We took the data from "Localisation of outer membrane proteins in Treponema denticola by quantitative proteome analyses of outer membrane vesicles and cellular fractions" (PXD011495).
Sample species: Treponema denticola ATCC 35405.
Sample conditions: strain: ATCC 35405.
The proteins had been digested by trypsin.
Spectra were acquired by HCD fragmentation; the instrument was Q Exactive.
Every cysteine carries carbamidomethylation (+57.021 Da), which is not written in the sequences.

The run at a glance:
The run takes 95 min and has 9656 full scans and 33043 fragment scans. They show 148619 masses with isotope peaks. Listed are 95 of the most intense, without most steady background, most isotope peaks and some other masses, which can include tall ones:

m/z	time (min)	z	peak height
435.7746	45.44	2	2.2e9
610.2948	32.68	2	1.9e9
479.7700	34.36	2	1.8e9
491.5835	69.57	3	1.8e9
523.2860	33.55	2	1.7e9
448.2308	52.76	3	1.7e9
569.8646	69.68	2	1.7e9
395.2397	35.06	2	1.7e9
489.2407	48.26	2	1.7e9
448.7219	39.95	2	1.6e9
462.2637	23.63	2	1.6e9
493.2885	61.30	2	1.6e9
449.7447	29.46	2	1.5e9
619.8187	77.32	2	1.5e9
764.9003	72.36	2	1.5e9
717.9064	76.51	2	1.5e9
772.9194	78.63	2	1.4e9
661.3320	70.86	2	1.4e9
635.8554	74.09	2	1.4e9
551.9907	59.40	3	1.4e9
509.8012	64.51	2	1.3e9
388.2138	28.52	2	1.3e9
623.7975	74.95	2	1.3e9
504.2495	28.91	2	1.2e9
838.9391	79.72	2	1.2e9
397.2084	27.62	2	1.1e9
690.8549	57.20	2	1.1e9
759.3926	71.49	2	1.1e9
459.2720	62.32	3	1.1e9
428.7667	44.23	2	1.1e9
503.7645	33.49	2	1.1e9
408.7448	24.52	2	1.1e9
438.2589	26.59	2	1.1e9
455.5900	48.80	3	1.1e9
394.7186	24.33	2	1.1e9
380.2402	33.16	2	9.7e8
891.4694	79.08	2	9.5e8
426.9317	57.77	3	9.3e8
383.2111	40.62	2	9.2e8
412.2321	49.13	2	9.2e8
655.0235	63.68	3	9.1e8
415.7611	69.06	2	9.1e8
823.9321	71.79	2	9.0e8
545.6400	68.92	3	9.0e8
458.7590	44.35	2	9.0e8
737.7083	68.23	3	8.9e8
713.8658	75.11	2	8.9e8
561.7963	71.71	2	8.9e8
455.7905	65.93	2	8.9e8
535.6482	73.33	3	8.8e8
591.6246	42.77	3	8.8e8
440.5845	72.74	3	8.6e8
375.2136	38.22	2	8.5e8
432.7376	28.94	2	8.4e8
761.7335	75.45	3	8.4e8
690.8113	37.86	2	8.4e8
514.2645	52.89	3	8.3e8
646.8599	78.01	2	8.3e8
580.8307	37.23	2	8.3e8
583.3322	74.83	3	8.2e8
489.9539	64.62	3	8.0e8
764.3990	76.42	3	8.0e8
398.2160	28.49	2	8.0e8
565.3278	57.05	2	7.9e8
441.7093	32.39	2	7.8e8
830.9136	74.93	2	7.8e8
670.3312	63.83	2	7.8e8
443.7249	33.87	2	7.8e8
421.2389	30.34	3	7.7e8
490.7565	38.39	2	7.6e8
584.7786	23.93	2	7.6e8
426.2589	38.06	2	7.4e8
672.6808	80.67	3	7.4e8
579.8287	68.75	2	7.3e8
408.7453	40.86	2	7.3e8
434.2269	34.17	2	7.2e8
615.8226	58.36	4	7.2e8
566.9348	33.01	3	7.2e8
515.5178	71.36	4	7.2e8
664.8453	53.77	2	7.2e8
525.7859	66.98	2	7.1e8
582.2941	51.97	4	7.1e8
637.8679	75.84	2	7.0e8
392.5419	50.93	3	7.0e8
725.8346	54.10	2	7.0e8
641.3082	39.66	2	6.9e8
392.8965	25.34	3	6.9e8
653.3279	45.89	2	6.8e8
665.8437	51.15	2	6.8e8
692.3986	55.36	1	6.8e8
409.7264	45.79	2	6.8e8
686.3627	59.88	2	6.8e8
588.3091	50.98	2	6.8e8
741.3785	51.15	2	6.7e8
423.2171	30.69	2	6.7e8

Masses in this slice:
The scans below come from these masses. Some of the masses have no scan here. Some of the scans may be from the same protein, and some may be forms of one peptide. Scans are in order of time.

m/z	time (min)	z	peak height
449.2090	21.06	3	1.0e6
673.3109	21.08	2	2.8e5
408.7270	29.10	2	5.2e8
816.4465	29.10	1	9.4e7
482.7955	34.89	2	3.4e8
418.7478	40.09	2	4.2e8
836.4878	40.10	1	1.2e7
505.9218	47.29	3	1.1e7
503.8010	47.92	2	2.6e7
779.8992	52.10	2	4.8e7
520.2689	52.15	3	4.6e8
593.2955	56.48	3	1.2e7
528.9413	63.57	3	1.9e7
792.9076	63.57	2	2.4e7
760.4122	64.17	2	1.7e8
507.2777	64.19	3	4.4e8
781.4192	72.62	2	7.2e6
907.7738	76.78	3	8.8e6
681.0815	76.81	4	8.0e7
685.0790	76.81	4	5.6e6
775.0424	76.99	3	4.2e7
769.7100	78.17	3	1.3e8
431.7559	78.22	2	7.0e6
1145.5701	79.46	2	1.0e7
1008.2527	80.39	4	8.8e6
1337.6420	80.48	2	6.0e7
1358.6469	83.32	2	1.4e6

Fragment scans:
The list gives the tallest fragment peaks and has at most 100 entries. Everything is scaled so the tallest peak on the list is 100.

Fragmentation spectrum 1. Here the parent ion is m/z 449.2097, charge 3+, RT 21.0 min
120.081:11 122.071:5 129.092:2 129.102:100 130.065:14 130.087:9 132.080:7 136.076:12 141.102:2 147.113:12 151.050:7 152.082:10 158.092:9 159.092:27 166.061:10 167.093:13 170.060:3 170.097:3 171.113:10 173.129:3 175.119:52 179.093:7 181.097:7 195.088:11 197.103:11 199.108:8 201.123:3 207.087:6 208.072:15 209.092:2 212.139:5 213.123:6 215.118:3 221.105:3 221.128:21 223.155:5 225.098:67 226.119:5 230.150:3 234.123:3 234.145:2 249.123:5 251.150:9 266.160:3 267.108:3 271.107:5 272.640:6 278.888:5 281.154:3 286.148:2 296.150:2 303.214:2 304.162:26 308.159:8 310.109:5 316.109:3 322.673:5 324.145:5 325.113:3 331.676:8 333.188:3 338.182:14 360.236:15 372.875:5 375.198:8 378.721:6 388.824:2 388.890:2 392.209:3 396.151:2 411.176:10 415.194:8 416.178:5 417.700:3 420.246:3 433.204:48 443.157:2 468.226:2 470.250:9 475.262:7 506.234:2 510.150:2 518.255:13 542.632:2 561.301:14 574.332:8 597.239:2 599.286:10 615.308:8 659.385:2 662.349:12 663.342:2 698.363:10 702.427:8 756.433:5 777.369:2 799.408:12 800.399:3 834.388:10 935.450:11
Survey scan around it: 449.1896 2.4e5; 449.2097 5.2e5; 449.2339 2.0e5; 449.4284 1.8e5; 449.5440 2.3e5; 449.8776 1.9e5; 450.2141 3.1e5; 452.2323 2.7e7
Peak assignments: 158.092 y1-NH3+, 159.092 imm W, 175.119 y1+, 197.103 a2+, 207.087 b2-H2O+, 225.098 b2+, 272.640 y4-NH3++, 281.154 y4++, 286.148 y2-H2O+, 304.162 y2+, 322.673 y5-H2O++, 331.676 y5++, 411.176 b3+, 415.194 y3-H2O+, 416.178 y3-NH3+, 417.700 y7++, 433.204 y3+, 468.226 y8++, 561.301 y4+, 662.349 y5+, 777.369 y6+, 834.388 y7+, 935.450 y8+
Hits:
1) SHWTGDTKEER (99%)
Source protein: Peptide ABC transporter, peptide-binding protein OppA (oppA, Q73NT1)

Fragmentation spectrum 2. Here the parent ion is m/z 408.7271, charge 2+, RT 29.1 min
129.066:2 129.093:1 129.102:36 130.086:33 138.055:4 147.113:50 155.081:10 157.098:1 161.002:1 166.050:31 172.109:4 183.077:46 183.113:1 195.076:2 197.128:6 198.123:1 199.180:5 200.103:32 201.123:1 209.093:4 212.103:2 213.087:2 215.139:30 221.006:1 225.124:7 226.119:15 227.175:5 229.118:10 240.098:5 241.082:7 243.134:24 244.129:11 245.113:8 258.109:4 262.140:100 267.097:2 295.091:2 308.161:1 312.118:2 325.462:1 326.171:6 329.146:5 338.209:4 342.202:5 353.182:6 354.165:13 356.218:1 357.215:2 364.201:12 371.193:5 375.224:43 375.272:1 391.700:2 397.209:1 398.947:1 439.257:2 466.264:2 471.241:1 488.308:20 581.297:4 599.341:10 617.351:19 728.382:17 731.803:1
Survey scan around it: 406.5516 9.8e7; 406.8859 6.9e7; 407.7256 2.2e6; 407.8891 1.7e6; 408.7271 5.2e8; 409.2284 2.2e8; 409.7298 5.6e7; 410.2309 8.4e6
Peak assignments: 129.102 y1-H2O+, 130.086 y1-NH3+, 147.113 y1+, 172.109 a2+, 183.077 b2-NH3+, 199.180 int. LL-CO, 200.103 b2+, 201.123 int. LD-CO, 215.139 int. EL-CO, 225.124 int. EL-H2O, 227.175 int. LL, 229.118 int. LD, 240.098 int. QE-H2O, 243.134 int. EL, 244.129 y2-H2O+, 245.113 y2-NH3+, 258.109 int. QE, 262.140 y2+, 312.118 b3-NH3+, 329.146 b3+, 338.209 int. ELL-H2O, 342.202 int. LLD, 353.182 int. QEL-H2O, 356.218 int. ELL, 357.215 y3-H2O+, 364.201 y6-H2O++, 371.193 int. QEL, 375.224 y3+, 488.308 y4+, 599.341 y5-H2O+, 617.351 y5+, 728.382 y6-NH3+
Hits:
1) AQELLDK (98%)
Source protein: Peptide ABC transporter, peptide-binding protein OppA (oppA, Q73NT1)

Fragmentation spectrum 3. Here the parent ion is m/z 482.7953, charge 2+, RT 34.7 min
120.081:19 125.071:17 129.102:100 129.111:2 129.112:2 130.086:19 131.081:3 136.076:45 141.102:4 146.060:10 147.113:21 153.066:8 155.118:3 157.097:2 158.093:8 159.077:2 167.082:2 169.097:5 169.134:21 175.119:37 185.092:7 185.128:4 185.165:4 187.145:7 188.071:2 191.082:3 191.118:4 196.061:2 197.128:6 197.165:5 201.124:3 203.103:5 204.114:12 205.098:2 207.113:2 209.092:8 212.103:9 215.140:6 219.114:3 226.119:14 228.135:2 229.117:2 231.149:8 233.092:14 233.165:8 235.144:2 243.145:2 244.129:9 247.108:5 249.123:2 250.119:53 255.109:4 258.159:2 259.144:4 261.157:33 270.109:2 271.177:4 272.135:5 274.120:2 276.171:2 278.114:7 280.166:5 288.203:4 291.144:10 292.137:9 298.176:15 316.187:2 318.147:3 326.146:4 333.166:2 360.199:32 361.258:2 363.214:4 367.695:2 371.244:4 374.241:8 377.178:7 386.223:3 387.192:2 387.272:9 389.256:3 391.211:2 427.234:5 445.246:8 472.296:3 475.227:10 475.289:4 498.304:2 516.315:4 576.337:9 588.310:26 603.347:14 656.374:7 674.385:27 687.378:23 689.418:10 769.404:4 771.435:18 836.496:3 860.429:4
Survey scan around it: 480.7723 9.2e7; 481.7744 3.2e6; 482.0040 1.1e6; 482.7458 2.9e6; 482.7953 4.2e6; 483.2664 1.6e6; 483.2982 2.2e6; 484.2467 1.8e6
Peak assignments: 120.081 imm F, 129.102 y1-H2O+, 130.086 y1-NH3+, 147.113 y1+, 243.145 y2-H2O+, 244.129 y2-NH3+, 258.159 b2-H2O+, 259.144 b2-NH3+, 261.157 y2+, 276.171 b2+, 361.258 a3+, 371.244 b3-H2O+, 374.241 y3+, 389.256 b3+, 472.296 b4-H2O+, 475.289 y4+, 576.337 y5+, 689.418 y6+, 836.496 y7+
Hits:
1) KFITTINK (99%)
Source protein: Peptide ABC transporter, peptide-binding protein OppA (oppA, Q73NT1)

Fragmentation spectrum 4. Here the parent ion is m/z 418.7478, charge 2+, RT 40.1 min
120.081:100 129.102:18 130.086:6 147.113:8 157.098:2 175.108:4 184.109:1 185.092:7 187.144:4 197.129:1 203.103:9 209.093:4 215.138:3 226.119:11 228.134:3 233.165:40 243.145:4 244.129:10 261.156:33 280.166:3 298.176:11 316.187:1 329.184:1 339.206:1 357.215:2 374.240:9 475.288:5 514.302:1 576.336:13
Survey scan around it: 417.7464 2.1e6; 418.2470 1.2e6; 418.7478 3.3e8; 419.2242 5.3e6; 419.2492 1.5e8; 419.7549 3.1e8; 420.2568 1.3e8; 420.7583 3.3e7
Relative to scan 3, the neutral mass is about 128.10 Da lighter. The peaks in common include that scan's y1+, y3+ and y4+. Moved by the same mass: scan 3's b3+ to 261.156 (b2+ here).
Peak assignments: 120.081 imm F, 129.102 y1-H2O+, 130.086 y1-NH3+, 147.113 y1+, 175.108 int. TT-CO, 185.092 int. TT-H2O, 187.144 int. IT-CO, 197.129 int. IT-H2O, 203.103 int. TT, 215.138 int. IT, 228.134 int. IN, 233.165 a2+, 243.145 y2-H2O+, 244.129 y2-NH3+, 261.156 b2+, 298.176 int. ITT-H2O, 316.187 int. ITT, 329.184 int. TIN, 357.215 y3-NH3+, 374.240 y3+, 475.288 y4+, 576.336 b5+
Hits:
1) FITTINK (99%)
Source protein: Peptide ABC transporter, peptide-binding protein OppA (oppA, Q73NT1)

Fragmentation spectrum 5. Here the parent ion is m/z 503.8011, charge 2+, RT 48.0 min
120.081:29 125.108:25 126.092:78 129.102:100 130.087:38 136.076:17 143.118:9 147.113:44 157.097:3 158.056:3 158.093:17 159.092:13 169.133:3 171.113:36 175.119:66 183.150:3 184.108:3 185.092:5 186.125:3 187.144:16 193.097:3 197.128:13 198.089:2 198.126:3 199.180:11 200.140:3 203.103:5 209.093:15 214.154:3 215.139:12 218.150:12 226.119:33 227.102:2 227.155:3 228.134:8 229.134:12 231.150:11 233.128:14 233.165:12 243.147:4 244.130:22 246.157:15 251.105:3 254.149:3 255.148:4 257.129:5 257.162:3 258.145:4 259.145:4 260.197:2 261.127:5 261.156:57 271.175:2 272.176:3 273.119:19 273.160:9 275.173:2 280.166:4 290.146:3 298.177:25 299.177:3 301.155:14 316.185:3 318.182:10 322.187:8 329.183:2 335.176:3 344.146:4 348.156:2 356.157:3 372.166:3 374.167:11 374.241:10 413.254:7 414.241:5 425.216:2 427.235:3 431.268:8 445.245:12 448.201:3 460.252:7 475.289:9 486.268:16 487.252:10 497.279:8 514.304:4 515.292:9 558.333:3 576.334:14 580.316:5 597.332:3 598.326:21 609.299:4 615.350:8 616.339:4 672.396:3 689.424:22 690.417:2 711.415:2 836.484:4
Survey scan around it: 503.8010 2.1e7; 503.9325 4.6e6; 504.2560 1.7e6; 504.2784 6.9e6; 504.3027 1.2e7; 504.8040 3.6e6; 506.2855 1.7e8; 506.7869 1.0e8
Compared with scan 3, the neutral mass is about 42.01 Da heavier. Shared peaks include that scan's y1+, y2+, y3+, y4+, y5+, y6+ and y7+. Moved by the same mass: scan 3's b2+ to 318.182, b3+ to 431.268.
Peak assignments: 120.081 imm F, 129.102 y1-H2O+, 130.087 y1-NH3+, 143.118 a1+, 147.113 y1+, 171.113 b1+, 243.147 y2-H2O+, 244.130 y2-NH3+, 258.145 b4-NH3++, 261.156 y2+, 298.177 int. ITT-H2O, 301.155 b2-NH3+, 316.185 int. ITT, 318.182 b2+, 329.183 int. TIN, 374.241 y3+, 413.254 b3-H2O+, 414.241 b3-NH3+, 431.268 b3+, 475.289 y4+, 514.304 b4-H2O+, 515.292 b4-NH3+, 576.334 y5+, 615.350 b5-H2O+, 616.339 b5-NH3+, 672.396 y6-NH3+, 689.424 y6+, 836.484 y7+
Hits:
1) [Acetyl]-KFITTINK (90%)
Source protein: Peptide ABC transporter, peptide-binding protein OppA (oppA, Q73NT1)

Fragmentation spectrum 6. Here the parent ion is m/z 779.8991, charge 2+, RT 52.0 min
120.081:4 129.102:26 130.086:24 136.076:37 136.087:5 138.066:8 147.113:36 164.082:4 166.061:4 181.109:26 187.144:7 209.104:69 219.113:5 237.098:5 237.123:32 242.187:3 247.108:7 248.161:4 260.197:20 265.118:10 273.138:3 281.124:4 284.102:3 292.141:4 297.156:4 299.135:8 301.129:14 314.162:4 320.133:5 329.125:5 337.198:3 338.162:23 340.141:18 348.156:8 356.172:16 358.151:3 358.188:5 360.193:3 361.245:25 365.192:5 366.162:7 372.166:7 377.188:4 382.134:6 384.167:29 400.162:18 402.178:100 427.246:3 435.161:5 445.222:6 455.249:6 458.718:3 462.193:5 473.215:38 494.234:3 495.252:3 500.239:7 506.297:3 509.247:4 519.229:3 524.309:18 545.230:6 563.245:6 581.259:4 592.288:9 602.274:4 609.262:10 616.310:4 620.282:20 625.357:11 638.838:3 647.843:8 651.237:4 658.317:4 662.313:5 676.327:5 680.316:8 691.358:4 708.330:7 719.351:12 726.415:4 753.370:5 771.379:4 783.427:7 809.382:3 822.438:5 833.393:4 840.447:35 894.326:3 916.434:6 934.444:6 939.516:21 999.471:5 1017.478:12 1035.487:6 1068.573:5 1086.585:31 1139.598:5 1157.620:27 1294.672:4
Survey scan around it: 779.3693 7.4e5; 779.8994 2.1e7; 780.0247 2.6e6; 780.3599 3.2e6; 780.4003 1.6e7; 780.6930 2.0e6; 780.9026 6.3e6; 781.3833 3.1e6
Peak assignments: 120.081 imm F, 129.102 y1-H2O+, 130.086 y1-NH3+, 136.076 imm Y, 147.113 y1+, 181.109 int. HA-CO, 209.104 int. HA, 219.113 int. AF, 237.123 a2+, 242.187 y2-H2O+, 247.108 b2-H2O+, 260.197 y2+, 265.118 b2+, 301.129 int. YH, 356.172 int. HAF, 361.245 y3+, 372.166 int. YHA, 384.167 b3-H2O+, 402.178 b3+, 445.222 a4+, 458.718 b9-H2O++, 473.215 b4+, 506.297 y4-H2O+, 509.247 b10-H2O++, 524.309 y4+, 592.288 a5+, 602.274 b5-H2O+, 620.282 b5+, 625.357 y5+, 638.838 y12-H2O++, 647.843 y12++, 691.358 a6+, 719.351 b6+, 771.379 precursor-NH3++, 783.427 y7+, 822.438 y8-H2O+, 833.393 b8+, 840.447 y8+, 916.434 b9-H2O+, 934.444 b9+, 939.516 y9+, 1017.478 b10-H2O+, 1035.487 b10+, 1068.573 y10-H2O+, 1086.585 y10+, 1157.620 y11+, 1294.672 y12+
Hits:
1) TYHAFVGGTTYTLK (99%)
Source protein: Peptide ABC transporter, peptide-binding protein OppA (oppA, Q73NT1)

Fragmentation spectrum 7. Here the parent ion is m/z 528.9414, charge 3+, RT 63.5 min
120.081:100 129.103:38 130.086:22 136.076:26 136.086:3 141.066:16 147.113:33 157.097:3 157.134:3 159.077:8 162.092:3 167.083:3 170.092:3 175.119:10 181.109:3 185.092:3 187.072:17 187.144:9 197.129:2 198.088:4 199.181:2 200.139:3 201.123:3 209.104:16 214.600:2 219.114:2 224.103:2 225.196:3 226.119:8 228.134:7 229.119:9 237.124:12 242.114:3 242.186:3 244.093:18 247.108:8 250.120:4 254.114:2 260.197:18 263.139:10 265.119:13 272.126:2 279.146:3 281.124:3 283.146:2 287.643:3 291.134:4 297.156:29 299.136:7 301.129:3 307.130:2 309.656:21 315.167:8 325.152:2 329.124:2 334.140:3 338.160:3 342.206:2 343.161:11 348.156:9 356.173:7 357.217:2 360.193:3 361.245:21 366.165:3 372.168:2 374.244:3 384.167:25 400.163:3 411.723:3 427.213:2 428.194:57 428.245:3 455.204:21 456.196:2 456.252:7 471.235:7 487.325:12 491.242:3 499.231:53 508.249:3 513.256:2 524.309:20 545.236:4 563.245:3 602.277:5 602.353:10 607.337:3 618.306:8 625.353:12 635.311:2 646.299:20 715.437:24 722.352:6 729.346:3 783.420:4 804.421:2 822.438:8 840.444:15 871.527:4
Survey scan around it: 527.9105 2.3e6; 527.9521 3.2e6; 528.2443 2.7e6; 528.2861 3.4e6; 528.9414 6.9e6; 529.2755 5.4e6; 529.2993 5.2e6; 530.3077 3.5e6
Against scan 6, this peptide measures about 26.02 Da heavier. Recurring here: that scan's y1+, y2+, y3+, y4+, y5+, y7+ and y8+. Moved by the same mass: scan 6's b2+ to 291.134, b3+ to 428.194, b4+ to 499.231, b5+ to 646.299.
Peak assignments: 120.081 imm F, 129.103 y1-H2O+, 130.086 y1-NH3+, 136.076 imm Y, 141.066 int. GT-H2O, 147.113 y1+, 157.097 int. VG, 159.077 int. GT, 181.109 int. HA-CO, 209.104 int. HA, 214.600 b3++, 219.114 int. AF, 237.124 int. TY-CO, 242.186 y2-H2O+, 247.108 int. TY-H2O, 250.120 b4++, 260.197 y2+, 263.139 a2+, 265.119 int. TY, 291.134 b2+, 301.129 int. YH, 315.167 int. VGGT, 348.156 int. TTY-H2O, 356.173 int. HAF, 361.245 y3+, 366.165 int. TTY, 372.168 int. YHA, 411.723 y8-H2O++, 428.194 b3+, 471.235 a4+, 499.231 b4+, 524.309 y4+, 618.306 a5+, 625.353 y5+, 646.299 b5+, 783.420 y7+, 822.438 y8-H2O+, 840.444 y8+
Hits:
1) [Delta:H(2)C(2)]-TYHAFVGGTTYTLK (90%)
Source protein: Peptide ABC transporter, peptide-binding protein OppA (oppA, Q73NT1)

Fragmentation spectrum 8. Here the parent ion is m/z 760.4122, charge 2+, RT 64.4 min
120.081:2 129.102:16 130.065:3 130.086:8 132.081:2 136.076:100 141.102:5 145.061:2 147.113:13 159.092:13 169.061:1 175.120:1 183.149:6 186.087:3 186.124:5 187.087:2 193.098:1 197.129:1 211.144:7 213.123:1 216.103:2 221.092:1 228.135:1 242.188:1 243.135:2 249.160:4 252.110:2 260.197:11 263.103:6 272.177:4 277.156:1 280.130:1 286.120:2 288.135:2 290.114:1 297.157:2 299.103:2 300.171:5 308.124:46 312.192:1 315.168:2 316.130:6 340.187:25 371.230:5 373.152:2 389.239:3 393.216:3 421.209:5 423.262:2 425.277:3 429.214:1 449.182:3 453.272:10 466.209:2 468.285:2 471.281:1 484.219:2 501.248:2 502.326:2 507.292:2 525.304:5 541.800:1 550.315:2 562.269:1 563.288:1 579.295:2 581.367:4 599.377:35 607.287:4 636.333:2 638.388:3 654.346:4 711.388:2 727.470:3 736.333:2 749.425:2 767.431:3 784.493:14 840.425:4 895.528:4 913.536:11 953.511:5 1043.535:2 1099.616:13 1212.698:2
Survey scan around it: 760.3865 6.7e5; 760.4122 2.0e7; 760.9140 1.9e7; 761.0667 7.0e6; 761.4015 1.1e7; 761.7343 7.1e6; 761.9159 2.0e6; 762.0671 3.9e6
Peak assignments: 129.102 y1-H2O+, 130.086 y1-NH3+, 136.076 imm Y, 145.061 b2+, 147.113 y1+, 159.092 imm W, 183.149 int. PL-CO, 186.124 int. GK, 193.098 int. GY-CO, 211.144 int. PL, 221.092 int. GY, 242.188 y2-H2O+, 243.135 int. LE, 249.160 int. YL-CO, 260.197 y2+, 272.177 int. LW-CO, 277.156 int. YL, 280.130 a3+, 288.135 int. WE-CO, 290.114 b3-H2O+, 297.157 int. EGK-H2O, 300.171 int. LW, 308.124 b3+, 315.168 int. EGK, 316.130 int. WE, 340.187 int. PLE, 371.230 y3-H2O+, 373.152 int. WEG, 389.239 y3+, 393.216 a4+, 421.209 b4+, 429.214 int. LWE, 453.272 int. PLEI, 468.285 int. KPLE, 501.248 int. WEGK, 502.326 y4+, 541.800 y9-NH3++, 550.315 y9++, 579.295 a5+, 581.367 y5-H2O+, 599.377 y5+, 607.287 b5+, 727.470 y6+, 736.333 b6+, 784.493 y7+, 895.528 y8-H2O+, 913.536 y8+, 1099.616 y9+, 1212.698 y10+
Hits:
1) SGYLWEGKPLEIK (99%)
Source protein: Peptide ABC transporter, peptide-binding protein OppA (oppA, Q73NT1)

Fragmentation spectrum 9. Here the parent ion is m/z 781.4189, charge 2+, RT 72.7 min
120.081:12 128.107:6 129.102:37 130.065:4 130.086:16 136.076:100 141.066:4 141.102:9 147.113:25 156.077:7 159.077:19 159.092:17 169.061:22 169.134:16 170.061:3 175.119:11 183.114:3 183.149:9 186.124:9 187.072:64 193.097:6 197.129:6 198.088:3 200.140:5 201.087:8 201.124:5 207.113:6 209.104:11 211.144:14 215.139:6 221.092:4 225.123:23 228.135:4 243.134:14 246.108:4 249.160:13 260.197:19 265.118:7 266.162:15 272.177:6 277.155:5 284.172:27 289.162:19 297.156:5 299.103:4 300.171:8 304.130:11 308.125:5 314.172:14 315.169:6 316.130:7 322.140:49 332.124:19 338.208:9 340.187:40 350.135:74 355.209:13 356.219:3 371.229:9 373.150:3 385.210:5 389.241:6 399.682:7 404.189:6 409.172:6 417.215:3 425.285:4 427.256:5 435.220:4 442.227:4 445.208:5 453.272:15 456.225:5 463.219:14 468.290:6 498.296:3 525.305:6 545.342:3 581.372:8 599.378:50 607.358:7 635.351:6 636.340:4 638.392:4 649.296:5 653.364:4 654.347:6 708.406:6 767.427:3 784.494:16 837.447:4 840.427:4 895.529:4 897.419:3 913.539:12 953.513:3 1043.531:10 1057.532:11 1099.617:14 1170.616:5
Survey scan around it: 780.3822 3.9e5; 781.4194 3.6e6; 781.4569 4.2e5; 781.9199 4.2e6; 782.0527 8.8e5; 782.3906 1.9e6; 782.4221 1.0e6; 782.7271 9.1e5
Compared with scan 8, this peptide measures about 42.01 Da heavier. The peaks in common include that scan's y1+, y2+, y3+, y5+, y7+, y8+ and y9+. Shifted by that mass: that scan's b2+ to 187.072, b3+ to 350.135, b4+ to 463.219, b5+ to 649.296.
Peak assignments: 129.102 y1-H2O+, 130.086 y1-NH3+, 136.076 imm Y, 147.113 y1+, 159.077 a2+, 159.092 imm W, 169.061 b2-H2O+, 183.149 int. PL-CO, 186.124 int. GK, 187.072 b2+, 193.097 int. GY-CO, 211.144 int. PL, 215.139 int. LE-CO, 221.092 int. GY, 225.123 int. LE-H2O, 243.134 int. LE, 249.160 int. YL-CO, 260.197 y2+, 272.177 int. LW-CO, 277.155 int. YL, 297.156 int. EGK-H2O, 300.171 int. LW, 315.169 int. EGK, 316.130 int. WE, 322.140 a3+, 332.124 b3-H2O+, 338.208 int. LEI-H2O, 340.187 int. PLE, 350.135 b3+, 356.219 int. LEI, 371.229 y3-H2O+, 373.150 int. WEG, 389.241 y3+, 445.208 b4-H2O+, 453.272 int. PLEI, 463.219 b4+, 581.372 y5-H2O+, 599.378 y5+, 649.296 b5+, 784.494 y7+, 895.529 y8-H2O+, 913.539 y8+, 1099.617 y9+
Hits:
1) [Acetyl]-SGYLWEGKPLEIK (85%)
2) none of these (15%)
Source protein: Peptide ABC transporter, peptide-binding protein OppA (oppA, Q73NT1)

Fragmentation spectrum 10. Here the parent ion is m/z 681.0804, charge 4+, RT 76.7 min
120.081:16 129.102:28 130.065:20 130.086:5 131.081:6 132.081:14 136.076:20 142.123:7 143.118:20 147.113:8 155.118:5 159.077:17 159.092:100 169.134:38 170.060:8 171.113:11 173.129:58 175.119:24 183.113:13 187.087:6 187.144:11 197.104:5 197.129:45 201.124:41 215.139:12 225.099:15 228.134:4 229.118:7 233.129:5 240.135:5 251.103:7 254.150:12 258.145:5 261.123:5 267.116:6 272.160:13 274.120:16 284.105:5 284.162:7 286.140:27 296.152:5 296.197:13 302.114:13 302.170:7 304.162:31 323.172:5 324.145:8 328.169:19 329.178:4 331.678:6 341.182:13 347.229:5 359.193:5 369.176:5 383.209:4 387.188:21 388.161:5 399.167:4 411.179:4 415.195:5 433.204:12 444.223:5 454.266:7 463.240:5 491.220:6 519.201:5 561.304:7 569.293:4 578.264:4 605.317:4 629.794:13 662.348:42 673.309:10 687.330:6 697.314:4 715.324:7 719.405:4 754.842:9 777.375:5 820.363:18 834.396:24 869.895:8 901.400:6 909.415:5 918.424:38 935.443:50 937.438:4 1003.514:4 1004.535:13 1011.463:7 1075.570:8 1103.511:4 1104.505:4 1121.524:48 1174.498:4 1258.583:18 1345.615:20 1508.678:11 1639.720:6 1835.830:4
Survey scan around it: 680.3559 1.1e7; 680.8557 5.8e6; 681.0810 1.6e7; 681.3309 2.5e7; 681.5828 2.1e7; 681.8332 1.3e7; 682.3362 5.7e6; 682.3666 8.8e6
Against scan 1, the neutral mass is about 1375.69 Da heavier. Recurring here: scan 1's y2+, y3+, y4+, y5+, y5++, y6+, y7+ and y8+.
Peak assignments: 131.081 int. TG-CO, 136.076 imm Y, 143.118 int. GL-CO, 159.077 int. TG, 159.092 imm W, 169.134 int. PV-CO, 171.113 int. GL, 173.129 a2+, 175.119 y1+, 183.113 b2-H2O+, 187.144 int. LT-CO, 197.104 int. SH-CO, 197.129 int. PV, 201.124 b2+, 215.139 int. LT, 225.099 int. SH, 229.118 int. LD, 240.135 int. KE-H2O, 251.103 int. YS, 254.150 int. LTG-H2O, 258.145 int. KE, 272.160 int. LTG, 274.120 int. DW-CO, 284.162 int. SLT-H2O, 286.140 int. GLD, 296.152 int. HW-CO, 296.197 b3-H2O+, 302.114 int. DW, 302.170 int. SLT, 304.162 y2+, 324.145 int. HW, 328.169 int. PVM, 331.678 y5++, 341.182 int. TKE-H2O, 359.193 int. TKE, 369.176 int. KEE-H2O, 383.209 int. WPV, 387.188 int. KEE, 388.161 int. YSH, 399.167 int. DWP, 411.179 int. SHW, 415.195 y3-H2O+, 433.204 y3+, 454.266 b5-H2O+, 519.201 int. MYSH, 561.304 y4+, 578.264 int. PVMYS, 629.794 y10++, 662.348 y5+, 673.309 y11++, 715.324 int. PVMYSH, 754.842 y12++, 777.375 y6+, 820.363 y13++, 834.396 y7+, 869.895 y14++, 909.415 y15-H2O++, 918.424 y15++, 935.443 y8+, 1011.463 y16++, 1103.511 y9-H2O+, 1104.505 y9-NH3+, 1121.524 y9+, 1258.583 y10+, 1345.615 y11+, 1508.678 y12+, 1639.720 y13+, 1835.830 y15+
Hits:
1) ISLTGLDWPVMYSHWTGDTKEER (99%)
Source protein: Peptide ABC transporter, peptide-binding protein OppA (oppA, Q73NT1)

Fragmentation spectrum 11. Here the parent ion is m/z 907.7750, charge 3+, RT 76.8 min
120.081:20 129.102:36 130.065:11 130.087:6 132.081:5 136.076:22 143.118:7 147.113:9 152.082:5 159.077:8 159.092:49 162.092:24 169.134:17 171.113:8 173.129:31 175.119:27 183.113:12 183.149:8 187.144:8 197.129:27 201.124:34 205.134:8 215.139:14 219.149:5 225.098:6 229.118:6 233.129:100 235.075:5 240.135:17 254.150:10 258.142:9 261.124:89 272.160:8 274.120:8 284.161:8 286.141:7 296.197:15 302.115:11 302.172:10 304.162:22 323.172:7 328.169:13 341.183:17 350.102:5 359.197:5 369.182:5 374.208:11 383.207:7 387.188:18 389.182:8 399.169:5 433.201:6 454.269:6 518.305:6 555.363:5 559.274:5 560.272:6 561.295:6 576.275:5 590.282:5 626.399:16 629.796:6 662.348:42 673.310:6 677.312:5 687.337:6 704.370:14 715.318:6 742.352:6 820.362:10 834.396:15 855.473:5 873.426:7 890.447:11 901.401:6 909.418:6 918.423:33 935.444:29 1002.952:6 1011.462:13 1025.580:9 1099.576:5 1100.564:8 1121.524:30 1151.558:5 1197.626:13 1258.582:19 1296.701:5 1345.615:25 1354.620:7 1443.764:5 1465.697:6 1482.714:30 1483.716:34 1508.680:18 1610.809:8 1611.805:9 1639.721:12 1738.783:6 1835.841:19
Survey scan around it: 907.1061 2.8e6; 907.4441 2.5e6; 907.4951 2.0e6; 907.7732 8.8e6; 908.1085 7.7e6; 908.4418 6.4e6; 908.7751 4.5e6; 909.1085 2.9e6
The same neutral mass as scan 10, in a different charge state and at about the same time. The peaks in common include scan 10's y11+, y11++, y12+, y13+, y13++, y15+, y15++ and y16++.
Peak assignments: 136.076 imm Y, 159.092 imm W, 173.129 a2+, 175.119 y1+, 183.113 b2-H2O+, 201.124 b2+, 254.150 int. LTG-H2O, 272.160 int. LTG, 284.161 int. SLT-H2O, 286.141 int. GLD, 296.197 b3-H2O+, 302.172 int. SLT, 304.162 y2+, 328.169 int. PVM, 383.207 int. WPV, 387.188 int. KEE, 399.169 int. DWP, 433.201 y3+, 454.269 b5-H2O+, 561.295 y4+, 629.796 y10++, 662.348 y5+, 673.310 y11++, 820.362 y13++, 834.396 y7+, 909.418 y15-H2O++, 918.423 y15++, 935.444 y8+, 1002.952 y16-NH3++, 1011.462 y16++, 1121.524 y9+, 1258.582 y10+, 1345.615 y11+, 1508.680 y12+, 1639.721 y13+, 1738.783 y14+, 1835.841 y15+
Hits:
1) ISLTGLDWPVMYSHWTGDTKEER (99%)
Source protein: Peptide ABC transporter, peptide-binding protein OppA (oppA, Q73NT1)

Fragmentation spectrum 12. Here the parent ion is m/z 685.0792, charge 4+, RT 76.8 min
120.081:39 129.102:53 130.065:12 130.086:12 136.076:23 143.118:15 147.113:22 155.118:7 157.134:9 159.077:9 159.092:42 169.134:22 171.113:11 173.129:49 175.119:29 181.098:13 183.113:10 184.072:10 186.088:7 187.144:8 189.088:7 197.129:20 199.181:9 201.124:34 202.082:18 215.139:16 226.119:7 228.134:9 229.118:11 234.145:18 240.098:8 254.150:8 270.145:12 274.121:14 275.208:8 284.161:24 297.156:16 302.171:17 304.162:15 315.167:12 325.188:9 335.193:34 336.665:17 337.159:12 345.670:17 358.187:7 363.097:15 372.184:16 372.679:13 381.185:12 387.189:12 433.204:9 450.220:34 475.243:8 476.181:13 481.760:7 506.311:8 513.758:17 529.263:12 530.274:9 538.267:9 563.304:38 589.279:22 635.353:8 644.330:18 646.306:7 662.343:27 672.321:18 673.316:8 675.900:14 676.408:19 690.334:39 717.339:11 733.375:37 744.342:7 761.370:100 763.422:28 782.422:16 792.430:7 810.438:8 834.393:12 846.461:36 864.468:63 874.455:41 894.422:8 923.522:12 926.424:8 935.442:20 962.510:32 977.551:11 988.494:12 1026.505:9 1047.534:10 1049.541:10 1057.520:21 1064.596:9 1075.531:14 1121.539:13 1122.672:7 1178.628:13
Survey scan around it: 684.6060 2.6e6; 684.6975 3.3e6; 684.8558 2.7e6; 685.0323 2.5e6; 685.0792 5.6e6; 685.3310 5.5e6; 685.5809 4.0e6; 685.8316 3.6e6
Compared with scan 11, this peptide measures about 15.98 Da heavier. Shared peaks include that scan's y1+, y2+, y3+, y5+, y7+, y8+, y9+ and y11++. Shifted by that mass, divided by the ion's charge: scan 11's y15++ to 926.424.
Peak assignments: 136.076 imm Y, 159.092 imm W, 173.129 a2+, 175.119 y1+, 183.113 b2-H2O+, 201.124 b2+, 304.162 y2+, 433.204 y3+, 644.330 y5-H2O+, 662.343 y5+, 673.316 y11++, 834.393 y7+, 894.422 y15-CH4SO++, 926.424 y15++, 935.442 y8+, 1064.596 b10-H2O+, 1121.539 y9+
Hits:
1) ISLTGLDWPVM[Oxidation]YSHWTGDTKEER (90%)
Source protein: Peptide ABC transporter, peptide-binding protein OppA (oppA, Q73NT1)

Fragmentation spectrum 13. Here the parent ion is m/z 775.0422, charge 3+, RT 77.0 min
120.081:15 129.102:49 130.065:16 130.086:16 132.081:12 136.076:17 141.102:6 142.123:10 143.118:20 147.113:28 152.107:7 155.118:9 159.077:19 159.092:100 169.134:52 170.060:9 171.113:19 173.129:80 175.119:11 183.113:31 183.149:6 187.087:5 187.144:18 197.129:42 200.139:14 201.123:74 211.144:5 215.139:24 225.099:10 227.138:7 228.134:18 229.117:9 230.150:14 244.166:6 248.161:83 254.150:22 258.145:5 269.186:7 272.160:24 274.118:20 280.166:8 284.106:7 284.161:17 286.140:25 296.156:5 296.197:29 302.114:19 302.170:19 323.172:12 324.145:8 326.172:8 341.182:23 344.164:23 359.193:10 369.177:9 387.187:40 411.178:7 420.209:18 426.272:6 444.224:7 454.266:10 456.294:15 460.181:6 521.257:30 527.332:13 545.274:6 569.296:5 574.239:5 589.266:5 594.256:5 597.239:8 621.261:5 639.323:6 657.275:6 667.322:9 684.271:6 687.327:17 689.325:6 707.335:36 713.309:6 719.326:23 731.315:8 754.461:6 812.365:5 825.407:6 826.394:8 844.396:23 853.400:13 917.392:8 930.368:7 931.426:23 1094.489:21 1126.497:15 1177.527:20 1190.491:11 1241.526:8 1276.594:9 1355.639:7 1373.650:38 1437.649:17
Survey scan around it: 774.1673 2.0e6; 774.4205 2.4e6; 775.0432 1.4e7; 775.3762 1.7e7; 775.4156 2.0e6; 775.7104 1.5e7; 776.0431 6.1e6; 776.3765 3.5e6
Compared with scan 12, the neutral mass is about 414.18 Da lighter. Shared peaks include scan 12's b2+. Moved by the same mass, divided by the ion's charge: scan 12's y5+ to 248.161 (y2+ here), y7+ to 420.209 (y4+ here), y8+ to 521.257 (y5+ here), y15++ to 719.326 (y12++ here).
Peak assignments: 129.102 y1-H2O+, 130.086 y1-NH3+, 136.076 imm Y, 143.118 int. GL-CO, 147.113 y1+, 159.077 int. TG, 159.092 imm W, 169.134 int. PV-CO, 171.113 int. GL, 173.129 a2+, 183.113 b2-H2O+, 187.144 int. LT-CO, 197.129 int. PV, 201.123 b2+, 215.139 int. LT, 225.099 int. SH, 229.117 int. LD, 230.150 y2-H2O+, 248.161 y2+, 254.150 int. LTG-H2O, 272.160 int. LTG, 274.118 int. DW-CO, 284.161 int. SLT-H2O, 286.140 int. GLD, 296.197 b3-H2O+, 302.114 int. DW, 302.170 int. SLT, 324.145 int. HW, 344.164 int. PVM[Oxidation], 359.193 int. SLTG, 387.187 int. TGLD, 411.178 int. SHW, 420.209 y4+, 454.266 b5-H2O+, 460.181 int. WTGD, 521.257 y5+, 574.239 int. YSHW, 589.266 y10-CH4SO++, 594.256 int. PVM[Oxidation]YS, 621.261 y10++, 687.327 y12-CH4SO++, 689.325 y6-H2O+, 707.335 y6+, 719.326 y12++, 731.315 int. PVM[Oxidation]YSH, 812.365 y13++, 844.396 y7+, 931.426 y8+, 1094.489 y9+, 1177.527 y10-CH4SO+, 1241.526 y10+, 1276.594 y11-CH4SO+, 1373.650 y12-CH4SO+, 1437.649 y12+
Hits:
1) ISLTGLDWPVM[Oxidation]YSHWTGDTK (99%)
Source protein: Peptide ABC transporter, peptide-binding protein OppA (oppA, Q73NT1)

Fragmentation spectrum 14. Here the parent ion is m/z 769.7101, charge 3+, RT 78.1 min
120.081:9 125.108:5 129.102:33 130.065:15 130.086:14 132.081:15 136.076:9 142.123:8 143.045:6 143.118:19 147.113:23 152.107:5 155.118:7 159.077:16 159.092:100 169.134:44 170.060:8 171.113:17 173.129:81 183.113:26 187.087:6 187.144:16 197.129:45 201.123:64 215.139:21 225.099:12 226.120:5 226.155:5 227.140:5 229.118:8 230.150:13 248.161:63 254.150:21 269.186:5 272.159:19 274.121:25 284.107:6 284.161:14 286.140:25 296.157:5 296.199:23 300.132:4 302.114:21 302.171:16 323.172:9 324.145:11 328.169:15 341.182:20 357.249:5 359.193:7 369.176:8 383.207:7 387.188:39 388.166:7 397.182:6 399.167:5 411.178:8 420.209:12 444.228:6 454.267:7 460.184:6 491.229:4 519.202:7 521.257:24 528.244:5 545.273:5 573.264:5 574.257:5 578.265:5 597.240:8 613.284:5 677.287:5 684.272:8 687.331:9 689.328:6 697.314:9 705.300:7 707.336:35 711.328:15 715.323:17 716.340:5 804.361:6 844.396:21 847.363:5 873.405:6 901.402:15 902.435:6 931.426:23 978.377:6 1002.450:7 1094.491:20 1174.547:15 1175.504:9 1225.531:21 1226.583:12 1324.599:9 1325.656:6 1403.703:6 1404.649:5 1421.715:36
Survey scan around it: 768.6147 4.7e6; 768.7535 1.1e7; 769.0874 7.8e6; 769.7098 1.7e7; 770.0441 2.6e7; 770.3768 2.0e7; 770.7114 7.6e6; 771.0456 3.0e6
Against scan 13, the neutral mass is about 16.00 Da lighter. The peaks in common include that scan's y1+, y2+, y4+, y5+, y6+, y7+, y8+ and y9+. Moved by the same mass, divided by the ion's charge: that scan's y10+ to 1225.531, y12++ to 711.328.
Peak assignments: 129.102 y1-H2O+, 130.086 y1-NH3+, 136.076 imm Y, 143.118 int. GL-CO, 147.113 y1+, 159.077 int. TG, 159.092 imm W, 169.134 int. PV-CO, 171.113 int. GL, 173.129 a2+, 183.113 b2-H2O+, 187.144 int. LT-CO, 197.129 int. PV, 201.123 b2+, 215.139 int. LT, 225.099 int. SH, 229.118 int. LD, 230.150 y2-H2O+, 248.161 y2+, 254.150 int. LTG-H2O, 272.159 int. LTG, 274.121 int. DW-CO, 284.161 int. SLT-H2O, 286.140 int. GLD, 296.199 b3-H2O+, 302.114 int. DW, 302.171 int. SLT, 324.145 int. HW, 328.169 int. PVM, 359.193 int. SLTG, 383.207 int. WPV, 387.188 int. TGLD, 399.167 int. DWP, 411.178 int. SHW, 420.209 y4+, 454.267 b5-H2O+, 460.184 int. WTGD, 491.229 int. PVMY, 519.202 int. MYSH, 521.257 y5+, 578.265 int. PVMYS, 689.328 y6-H2O+, 707.336 y6+, 711.328 y12++, 715.323 int. PVMYSH, 844.396 y7+, 931.426 y8+, 1094.491 y9+, 1225.531 y10+, 1324.599 y11+
Hits:
1) ISLTGLDWPVMYSHWTGDTK (99%)
Source protein: Peptide ABC transporter, peptide-binding protein OppA (oppA, Q73NT1)

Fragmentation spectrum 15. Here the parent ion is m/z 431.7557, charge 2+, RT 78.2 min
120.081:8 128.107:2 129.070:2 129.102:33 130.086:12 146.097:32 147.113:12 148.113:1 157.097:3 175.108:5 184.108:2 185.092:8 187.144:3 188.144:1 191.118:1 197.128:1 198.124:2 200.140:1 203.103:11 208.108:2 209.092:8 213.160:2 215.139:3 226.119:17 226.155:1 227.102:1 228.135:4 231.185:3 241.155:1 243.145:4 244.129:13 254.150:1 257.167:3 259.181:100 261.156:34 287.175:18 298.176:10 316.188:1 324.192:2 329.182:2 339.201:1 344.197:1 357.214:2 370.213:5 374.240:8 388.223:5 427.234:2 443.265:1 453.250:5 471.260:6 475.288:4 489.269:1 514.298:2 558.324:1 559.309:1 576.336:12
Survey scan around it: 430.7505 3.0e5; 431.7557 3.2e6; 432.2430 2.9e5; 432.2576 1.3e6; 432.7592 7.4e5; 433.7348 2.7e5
Relative to scan 4, this peptide measures about 26.02 Da heavier. Recurring here: that scan's y1+, y3+ and y4+. Moved by the same mass: that scan's b2+ to 287.175.
Peak assignments: 120.081 imm F, 129.102 y1-H2O+, 130.086 y1-NH3+, 146.097 a1+, 147.113 y1+, 175.108 int. TT-CO, 185.092 int. TT-H2O, 187.144 int. IT-CO, 197.128 int. IT-H2O, 200.140 int. IN-CO, 203.103 int. TT, 215.139 int. IT, 228.135 int. IN, 243.145 y2-H2O+, 244.129 y2-NH3+, 259.181 a2+, 261.156 y2+, 287.175 b2+, 298.176 int. ITT-H2O, 316.188 int. ITT, 329.182 int. TIN, 357.214 y3-NH3+, 370.213 b3-H2O+, 374.240 y3+, 388.223 b3+, 471.260 b4-H2O+, 475.288 y4+, 489.269 b4+, 558.324 y5-H2O+, 559.309 y5-NH3+, 576.336 y5+
Hits:
1) [Delta:H(2)C(2)]-FITTINK (85%)
2) none of these (15%)
Source protein: Peptide ABC transporter, peptide-binding protein OppA (oppA, Q73NT1)

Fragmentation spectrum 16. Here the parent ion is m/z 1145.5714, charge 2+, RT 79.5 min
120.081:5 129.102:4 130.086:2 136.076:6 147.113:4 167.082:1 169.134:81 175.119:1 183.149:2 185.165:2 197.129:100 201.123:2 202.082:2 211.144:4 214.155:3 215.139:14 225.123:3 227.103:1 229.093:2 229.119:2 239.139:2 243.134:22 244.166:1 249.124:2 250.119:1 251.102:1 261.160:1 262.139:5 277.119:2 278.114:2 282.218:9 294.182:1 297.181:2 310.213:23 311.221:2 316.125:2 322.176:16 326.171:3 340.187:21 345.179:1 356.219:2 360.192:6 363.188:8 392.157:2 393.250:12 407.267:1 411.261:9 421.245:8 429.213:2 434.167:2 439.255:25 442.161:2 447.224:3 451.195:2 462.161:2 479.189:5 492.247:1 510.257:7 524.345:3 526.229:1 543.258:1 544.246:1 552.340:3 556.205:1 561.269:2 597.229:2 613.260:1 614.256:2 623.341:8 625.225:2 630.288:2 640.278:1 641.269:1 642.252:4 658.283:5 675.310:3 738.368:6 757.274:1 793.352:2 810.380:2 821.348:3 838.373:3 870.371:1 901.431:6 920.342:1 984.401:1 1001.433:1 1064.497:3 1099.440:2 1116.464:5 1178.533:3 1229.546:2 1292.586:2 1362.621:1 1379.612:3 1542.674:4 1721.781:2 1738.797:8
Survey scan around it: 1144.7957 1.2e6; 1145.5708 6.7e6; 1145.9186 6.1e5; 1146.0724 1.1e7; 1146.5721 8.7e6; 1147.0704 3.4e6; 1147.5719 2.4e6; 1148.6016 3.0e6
Peak assignments: 120.081 imm F, 129.102 y1-H2O+, 130.086 y1-NH3+, 136.076 imm Y, 147.113 y1+, 215.139 a2+, 225.123 b2-H2O+, 243.134 b2+, 262.139 y2+, 310.213 int. LPV, 316.125 int. SNN, 322.176 b3-H2O+, 340.187 b3+, 345.179 y3-H2O+, 360.192 int. PVY, 363.188 y3+, 392.157 int. NNY, 407.267 int. PVIP, 411.261 a4+, 421.245 b4-H2O+, 439.255 b4+, 442.161 int. YYD, 447.224 int. PVYS, 479.189 int. YSNN, 492.247 y4-H2O+, 510.257 y4+, 524.345 a5+, 552.340 b5+, 556.205 int. NYYD, 561.269 int. PVYSN, 623.341 y5+, 675.310 int. PVYSNN, 738.368 y6+, 901.431 y7+, 1064.497 y8+, 1178.533 y9+, 1292.586 y10+, 1379.612 y11+, 1542.674 y12+, 1721.781 y14-NH3+, 1738.797 y14+
Hits:
1) ELPVIPVYSNNYYDLFTDK (99%)
Source protein: Peptide ABC transporter, peptide-binding protein OppA (oppA, Q73NT1)

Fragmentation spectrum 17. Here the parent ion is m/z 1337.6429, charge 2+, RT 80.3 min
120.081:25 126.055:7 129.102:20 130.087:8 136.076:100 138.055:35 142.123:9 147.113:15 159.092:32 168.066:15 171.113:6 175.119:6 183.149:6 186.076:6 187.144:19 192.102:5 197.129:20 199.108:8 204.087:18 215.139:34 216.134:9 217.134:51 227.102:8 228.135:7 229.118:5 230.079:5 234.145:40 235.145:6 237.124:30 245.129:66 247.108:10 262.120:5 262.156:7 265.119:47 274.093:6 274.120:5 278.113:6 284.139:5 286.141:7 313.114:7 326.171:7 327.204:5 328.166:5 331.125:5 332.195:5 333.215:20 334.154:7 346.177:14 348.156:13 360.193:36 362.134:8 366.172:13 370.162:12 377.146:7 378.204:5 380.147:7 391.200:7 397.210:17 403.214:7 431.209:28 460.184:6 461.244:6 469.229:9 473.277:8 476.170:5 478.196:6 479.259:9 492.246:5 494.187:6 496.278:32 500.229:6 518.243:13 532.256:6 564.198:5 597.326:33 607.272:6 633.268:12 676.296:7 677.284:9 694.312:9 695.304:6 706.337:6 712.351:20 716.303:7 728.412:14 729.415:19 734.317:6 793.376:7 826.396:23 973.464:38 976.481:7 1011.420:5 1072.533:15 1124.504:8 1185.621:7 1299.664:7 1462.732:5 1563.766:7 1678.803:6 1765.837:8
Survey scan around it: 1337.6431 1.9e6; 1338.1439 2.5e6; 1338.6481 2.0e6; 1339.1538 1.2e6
Peak assignments: 120.081 imm F, 129.102 y1-H2O+, 130.087 y1-NH3+, 136.076 imm Y, 147.113 y1+, 159.092 imm W, 171.113 int. TP-CO, 187.144 a2+, 197.129 b2-H2O+, 199.108 int. TP, 215.139 b2+, 216.134 y2-H2O+, 217.134 int. PF-CO, 228.135 int. NL, 230.079 int. ND, 234.145 y2+, 237.124 int. TY-CO, 245.129 int. PF, 247.108 int. TY-H2O, 262.120 int. FN, 265.119 int. TY, 274.120 int. WS, 278.113 int. YN, 313.114 int. NDT-H2O, 327.204 int. NLV, 328.166 int. TPF-H2O, 331.125 int. NDT, 333.215 y3+, 334.154 int. FW, 346.177 int. TPF, 360.193 b3-H2O+, 362.134 int. DTY-H2O, 377.146 int. FND, 378.204 b3+, 380.147 int. DTY, 391.200 int. YNL, 431.209 int. PFW, 461.244 b4-H2O+, 478.196 int. FNDT, 492.246 int. TYNL, 494.187 int. DTYN, 496.278 y4+, 518.243 int. PFWS, 532.256 int. TPFW, 597.326 y5+, 633.268 int. PFWSD, 712.351 y6+, 734.317 int. PFWSDT, 826.396 y7+, 973.464 y8+, 1072.533 y9+, 1185.621 y10+, 1299.664 y11+, 1462.732 y12+, 1563.766 y13+, 1678.803 y14+, 1765.837 y15+
Hits:
1) ITYTPFWSDTYNLVFNDTYVSK (99%)
Source protein: Peptide ABC transporter, peptide-binding protein OppA (oppA, Q73NT1)

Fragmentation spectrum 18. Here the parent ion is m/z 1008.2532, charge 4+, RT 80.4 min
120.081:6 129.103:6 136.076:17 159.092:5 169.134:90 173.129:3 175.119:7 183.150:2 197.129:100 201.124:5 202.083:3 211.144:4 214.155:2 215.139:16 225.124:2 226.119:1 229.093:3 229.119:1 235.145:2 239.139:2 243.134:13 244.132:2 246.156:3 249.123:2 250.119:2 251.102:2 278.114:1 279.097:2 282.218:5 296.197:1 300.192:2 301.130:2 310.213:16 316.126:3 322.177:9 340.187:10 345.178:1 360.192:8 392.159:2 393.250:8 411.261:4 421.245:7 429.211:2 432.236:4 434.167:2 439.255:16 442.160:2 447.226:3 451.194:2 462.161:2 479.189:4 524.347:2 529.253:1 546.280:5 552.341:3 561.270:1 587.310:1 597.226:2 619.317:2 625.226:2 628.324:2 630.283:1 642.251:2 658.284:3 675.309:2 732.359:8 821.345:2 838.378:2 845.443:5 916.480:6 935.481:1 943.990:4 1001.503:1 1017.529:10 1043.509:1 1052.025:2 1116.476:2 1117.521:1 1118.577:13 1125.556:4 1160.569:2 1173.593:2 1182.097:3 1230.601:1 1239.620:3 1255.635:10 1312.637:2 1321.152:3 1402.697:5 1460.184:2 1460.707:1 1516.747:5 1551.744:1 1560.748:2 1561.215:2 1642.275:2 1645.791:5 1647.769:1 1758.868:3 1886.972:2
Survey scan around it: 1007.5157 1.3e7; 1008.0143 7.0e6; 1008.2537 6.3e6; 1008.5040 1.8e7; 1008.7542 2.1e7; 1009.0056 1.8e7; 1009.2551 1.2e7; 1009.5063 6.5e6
Compared with scan 16, this peptide measures about 1739.86 Da heavier. Recurring here: scan 16's b2+, b3+, b4+ and b5+. Shifted by that mass: that scan's y1+ to 1886.972 (y15+ here).
Peak assignments: 120.081 imm F, 136.076 imm Y, 159.092 imm W, 169.134 int. PV-CO, 175.119 y1+, 183.150 int. LP-CO, 197.129 int. PV, 201.124 int. DL-CO, 202.083 int. SN, 211.144 int. LP, 215.139 a2+, 225.124 b2-H2O+, 229.093 int. NN, 229.119 int. DL, 243.134 b2+, 246.156 y2+, 249.123 int. FT, 250.119 int. NY-CO, 251.102 int. YS, 278.114 int. NY, 279.097 int. YD, 301.130 int. WN, 310.213 int. LPV, 316.126 int. SNN, 322.177 b3-H2O+, 340.187 b3+, 345.178 int. TDK, 360.192 int. PVY, 392.159 int. NNY, 411.261 a4+, 421.245 b4-H2O+, 432.236 y3+, 439.255 b4+, 442.160 int. YYD, 447.226 int. PVYS, 479.189 int. YSNN, 524.347 a5+, 529.253 y4-NH3+, 546.280 y4+, 552.341 b5+, 561.270 int. PVYSN, 619.317 y10-H2O++, 628.324 y10++, 675.309 int. PVYSNN, 732.359 y5+, 845.443 y6+, 916.480 y7+, 935.481 y15-NH3++, 943.990 y15++, 1001.503 y16++, 1017.529 y8+, 1043.509 y17-NH3++, 1052.025 y17++, 1118.577 y9+, 1125.556 y18++, 1173.593 y19-NH3++, 1182.097 y19++, 1230.601 y20-H2O++, 1239.620 y20++, 1255.635 y10+, 1312.637 y21-NH3++, 1321.152 y21++, 1402.697 y11+, 1516.747 y12+, 1645.791 y13+, 1758.868 y14+, 1886.972 y15+
Hits:
1) ELPVIPVYSNNYYDLFTDKLENFHTTALWNWAR (99%)
Source protein: Peptide ABC transporter, peptide-binding protein OppA (oppA, Q73NT1)

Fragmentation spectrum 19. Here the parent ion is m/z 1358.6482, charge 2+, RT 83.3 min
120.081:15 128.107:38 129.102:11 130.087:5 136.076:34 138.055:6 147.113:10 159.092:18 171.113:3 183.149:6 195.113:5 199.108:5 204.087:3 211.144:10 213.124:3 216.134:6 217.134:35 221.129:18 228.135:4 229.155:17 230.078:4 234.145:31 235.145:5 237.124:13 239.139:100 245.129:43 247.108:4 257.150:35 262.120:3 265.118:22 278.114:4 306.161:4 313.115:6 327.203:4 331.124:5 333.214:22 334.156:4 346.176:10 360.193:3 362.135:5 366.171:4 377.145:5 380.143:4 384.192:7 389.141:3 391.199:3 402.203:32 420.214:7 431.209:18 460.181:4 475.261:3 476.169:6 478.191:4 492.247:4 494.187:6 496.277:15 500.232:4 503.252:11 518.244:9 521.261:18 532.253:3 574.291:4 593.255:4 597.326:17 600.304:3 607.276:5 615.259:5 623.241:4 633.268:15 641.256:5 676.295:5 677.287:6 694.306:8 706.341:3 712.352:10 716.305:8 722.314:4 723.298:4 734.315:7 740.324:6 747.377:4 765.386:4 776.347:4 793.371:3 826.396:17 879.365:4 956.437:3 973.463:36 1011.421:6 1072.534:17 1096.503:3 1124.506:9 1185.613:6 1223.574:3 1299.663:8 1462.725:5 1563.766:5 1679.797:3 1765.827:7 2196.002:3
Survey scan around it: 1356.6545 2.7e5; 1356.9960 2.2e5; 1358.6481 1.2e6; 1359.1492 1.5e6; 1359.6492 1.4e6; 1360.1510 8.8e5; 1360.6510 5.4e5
Compared with scan 17, this peptide measures about 42.01 Da heavier. Recurring here: scan 17's y7+, y8+, y9+, y10+, y11+, y12+, y13+ and y15+. Moved by the same mass: that scan's b2+ to 257.150, b3+ to 420.214.
Peak assignments: 120.081 imm F, 128.107 a1+, 129.102 y1-H2O+, 130.087 y1-NH3+, 136.076 imm Y, 147.113 y1+, 159.092 imm W, 171.113 int. TP-CO, 199.108 int. TP, 216.134 y2-H2O+, 217.134 int. PF-CO, 228.135 int. NL, 229.155 a2+, 230.078 int. ND, 234.145 y2+, 237.124 int. TY-CO, 239.139 b2-H2O+, 245.129 int. PF, 247.108 int. TY-H2O, 257.150 b2+, 262.120 int. FN, 265.118 int. TY, 278.114 int. YN, 306.161 int. FW-CO, 313.115 int. NDT-H2O, 327.203 int. NLV, 331.124 int. NDT, 333.214 y3+, 334.156 int. FW, 346.176 int. TPF, 362.135 int. DTY-H2O, 377.145 int. FND, 380.143 int. DTY, 391.199 int. YNL, 402.203 b3-H2O+, 420.214 b3+, 431.209 int. PFW, 478.191 int. FNDT, 492.247 int. TYNL, 494.187 int. DTYN, 496.277 y4+, 503.252 b4-H2O+, 518.244 int. PFWS, 521.261 b4+, 532.253 int. TPFW, 597.326 y5+, 600.304 b5-H2O+, 633.268 int. PFWSD, 712.352 y6+, 734.315 int. PFWSDT, 747.377 b6-H2O+, 765.386 b6+, 826.396 y7+, 956.437 y8-NH3+, 973.463 y8+, 1072.534 y9+, 1185.613 y10+, 1299.663 y11+, 1462.725 y12+, 1563.766 y13+, 1765.827 y15+
Hits:
1) [Acetyl]-ITYTPFWSDTYNLVFNDTYVSK (85%)
2) none of these (15%)
Source protein: Peptide ABC transporter, peptide-binding protein OppA (oppA, Q73NT1)

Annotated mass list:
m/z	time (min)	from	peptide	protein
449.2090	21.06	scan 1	SHWTGDTKEER	oppA
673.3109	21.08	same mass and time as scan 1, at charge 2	SHWTGDTKEER	oppA
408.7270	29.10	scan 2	AQELLDK	oppA
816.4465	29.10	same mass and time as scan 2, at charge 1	AQELLDK	oppA
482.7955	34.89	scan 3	KFITTINK	oppA
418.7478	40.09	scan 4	FITTINK	oppA
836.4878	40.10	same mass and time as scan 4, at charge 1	FITTINK	oppA
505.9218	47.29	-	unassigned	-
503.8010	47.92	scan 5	[Acetyl]-KFITTINK	oppA
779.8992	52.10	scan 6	TYHAFVGGTTYTLK	oppA
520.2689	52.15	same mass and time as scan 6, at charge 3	TYHAFVGGTTYTLK	oppA
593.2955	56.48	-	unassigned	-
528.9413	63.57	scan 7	[Delta:H(2)C(2)]-TYHAFVGGTTYTLK	oppA
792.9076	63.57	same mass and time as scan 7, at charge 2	[Delta:H(2)C(2)]-TYHAFVGGTTYTLK	oppA
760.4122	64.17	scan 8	SGYLWEGKPLEIK	oppA
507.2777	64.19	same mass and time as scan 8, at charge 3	SGYLWEGKPLEIK	oppA
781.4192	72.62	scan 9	[Acetyl]-SGYLWEGKPLEIK	oppA
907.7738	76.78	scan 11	ISLTGLDWPVMYSHWTGDTKEER	oppA
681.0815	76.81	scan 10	ISLTGLDWPVMYSHWTGDTKEER	oppA
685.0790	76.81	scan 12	ISLTGLDWPVM[Oxidation]YSHWTGDTKEER	oppA
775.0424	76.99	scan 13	ISLTGLDWPVM[Oxidation]YSHWTGDTK	oppA
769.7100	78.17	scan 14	ISLTGLDWPVMYSHWTGDTK	oppA
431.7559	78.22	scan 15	[Delta:H(2)C(2)]-FITTINK	oppA
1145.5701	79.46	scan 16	ELPVIPVYSNNYYDLFTDK	oppA
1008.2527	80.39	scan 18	ELPVIPVYSNNYYDLFTDKLENFHTTALWNWAR	oppA
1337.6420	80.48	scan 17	ITYTPFWSDTYNLVFNDTYVSK	oppA
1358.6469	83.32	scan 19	[Acetyl]-ITYTPFWSDTYNLVFNDTYVSK	oppA

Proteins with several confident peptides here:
- Scans 1, 2, 3, 4, 5, 6, 7, 8, 9, 10, 11, 12, 13, 14, 15, 16, 17, 18 and 19: 11 peptides of Peptide ABC transporter, peptide-binding protein OppA (oppA, Q73NT1). These scans cover residues 382-388, 406-440, 445-481 and 542-582 of its 591 residues.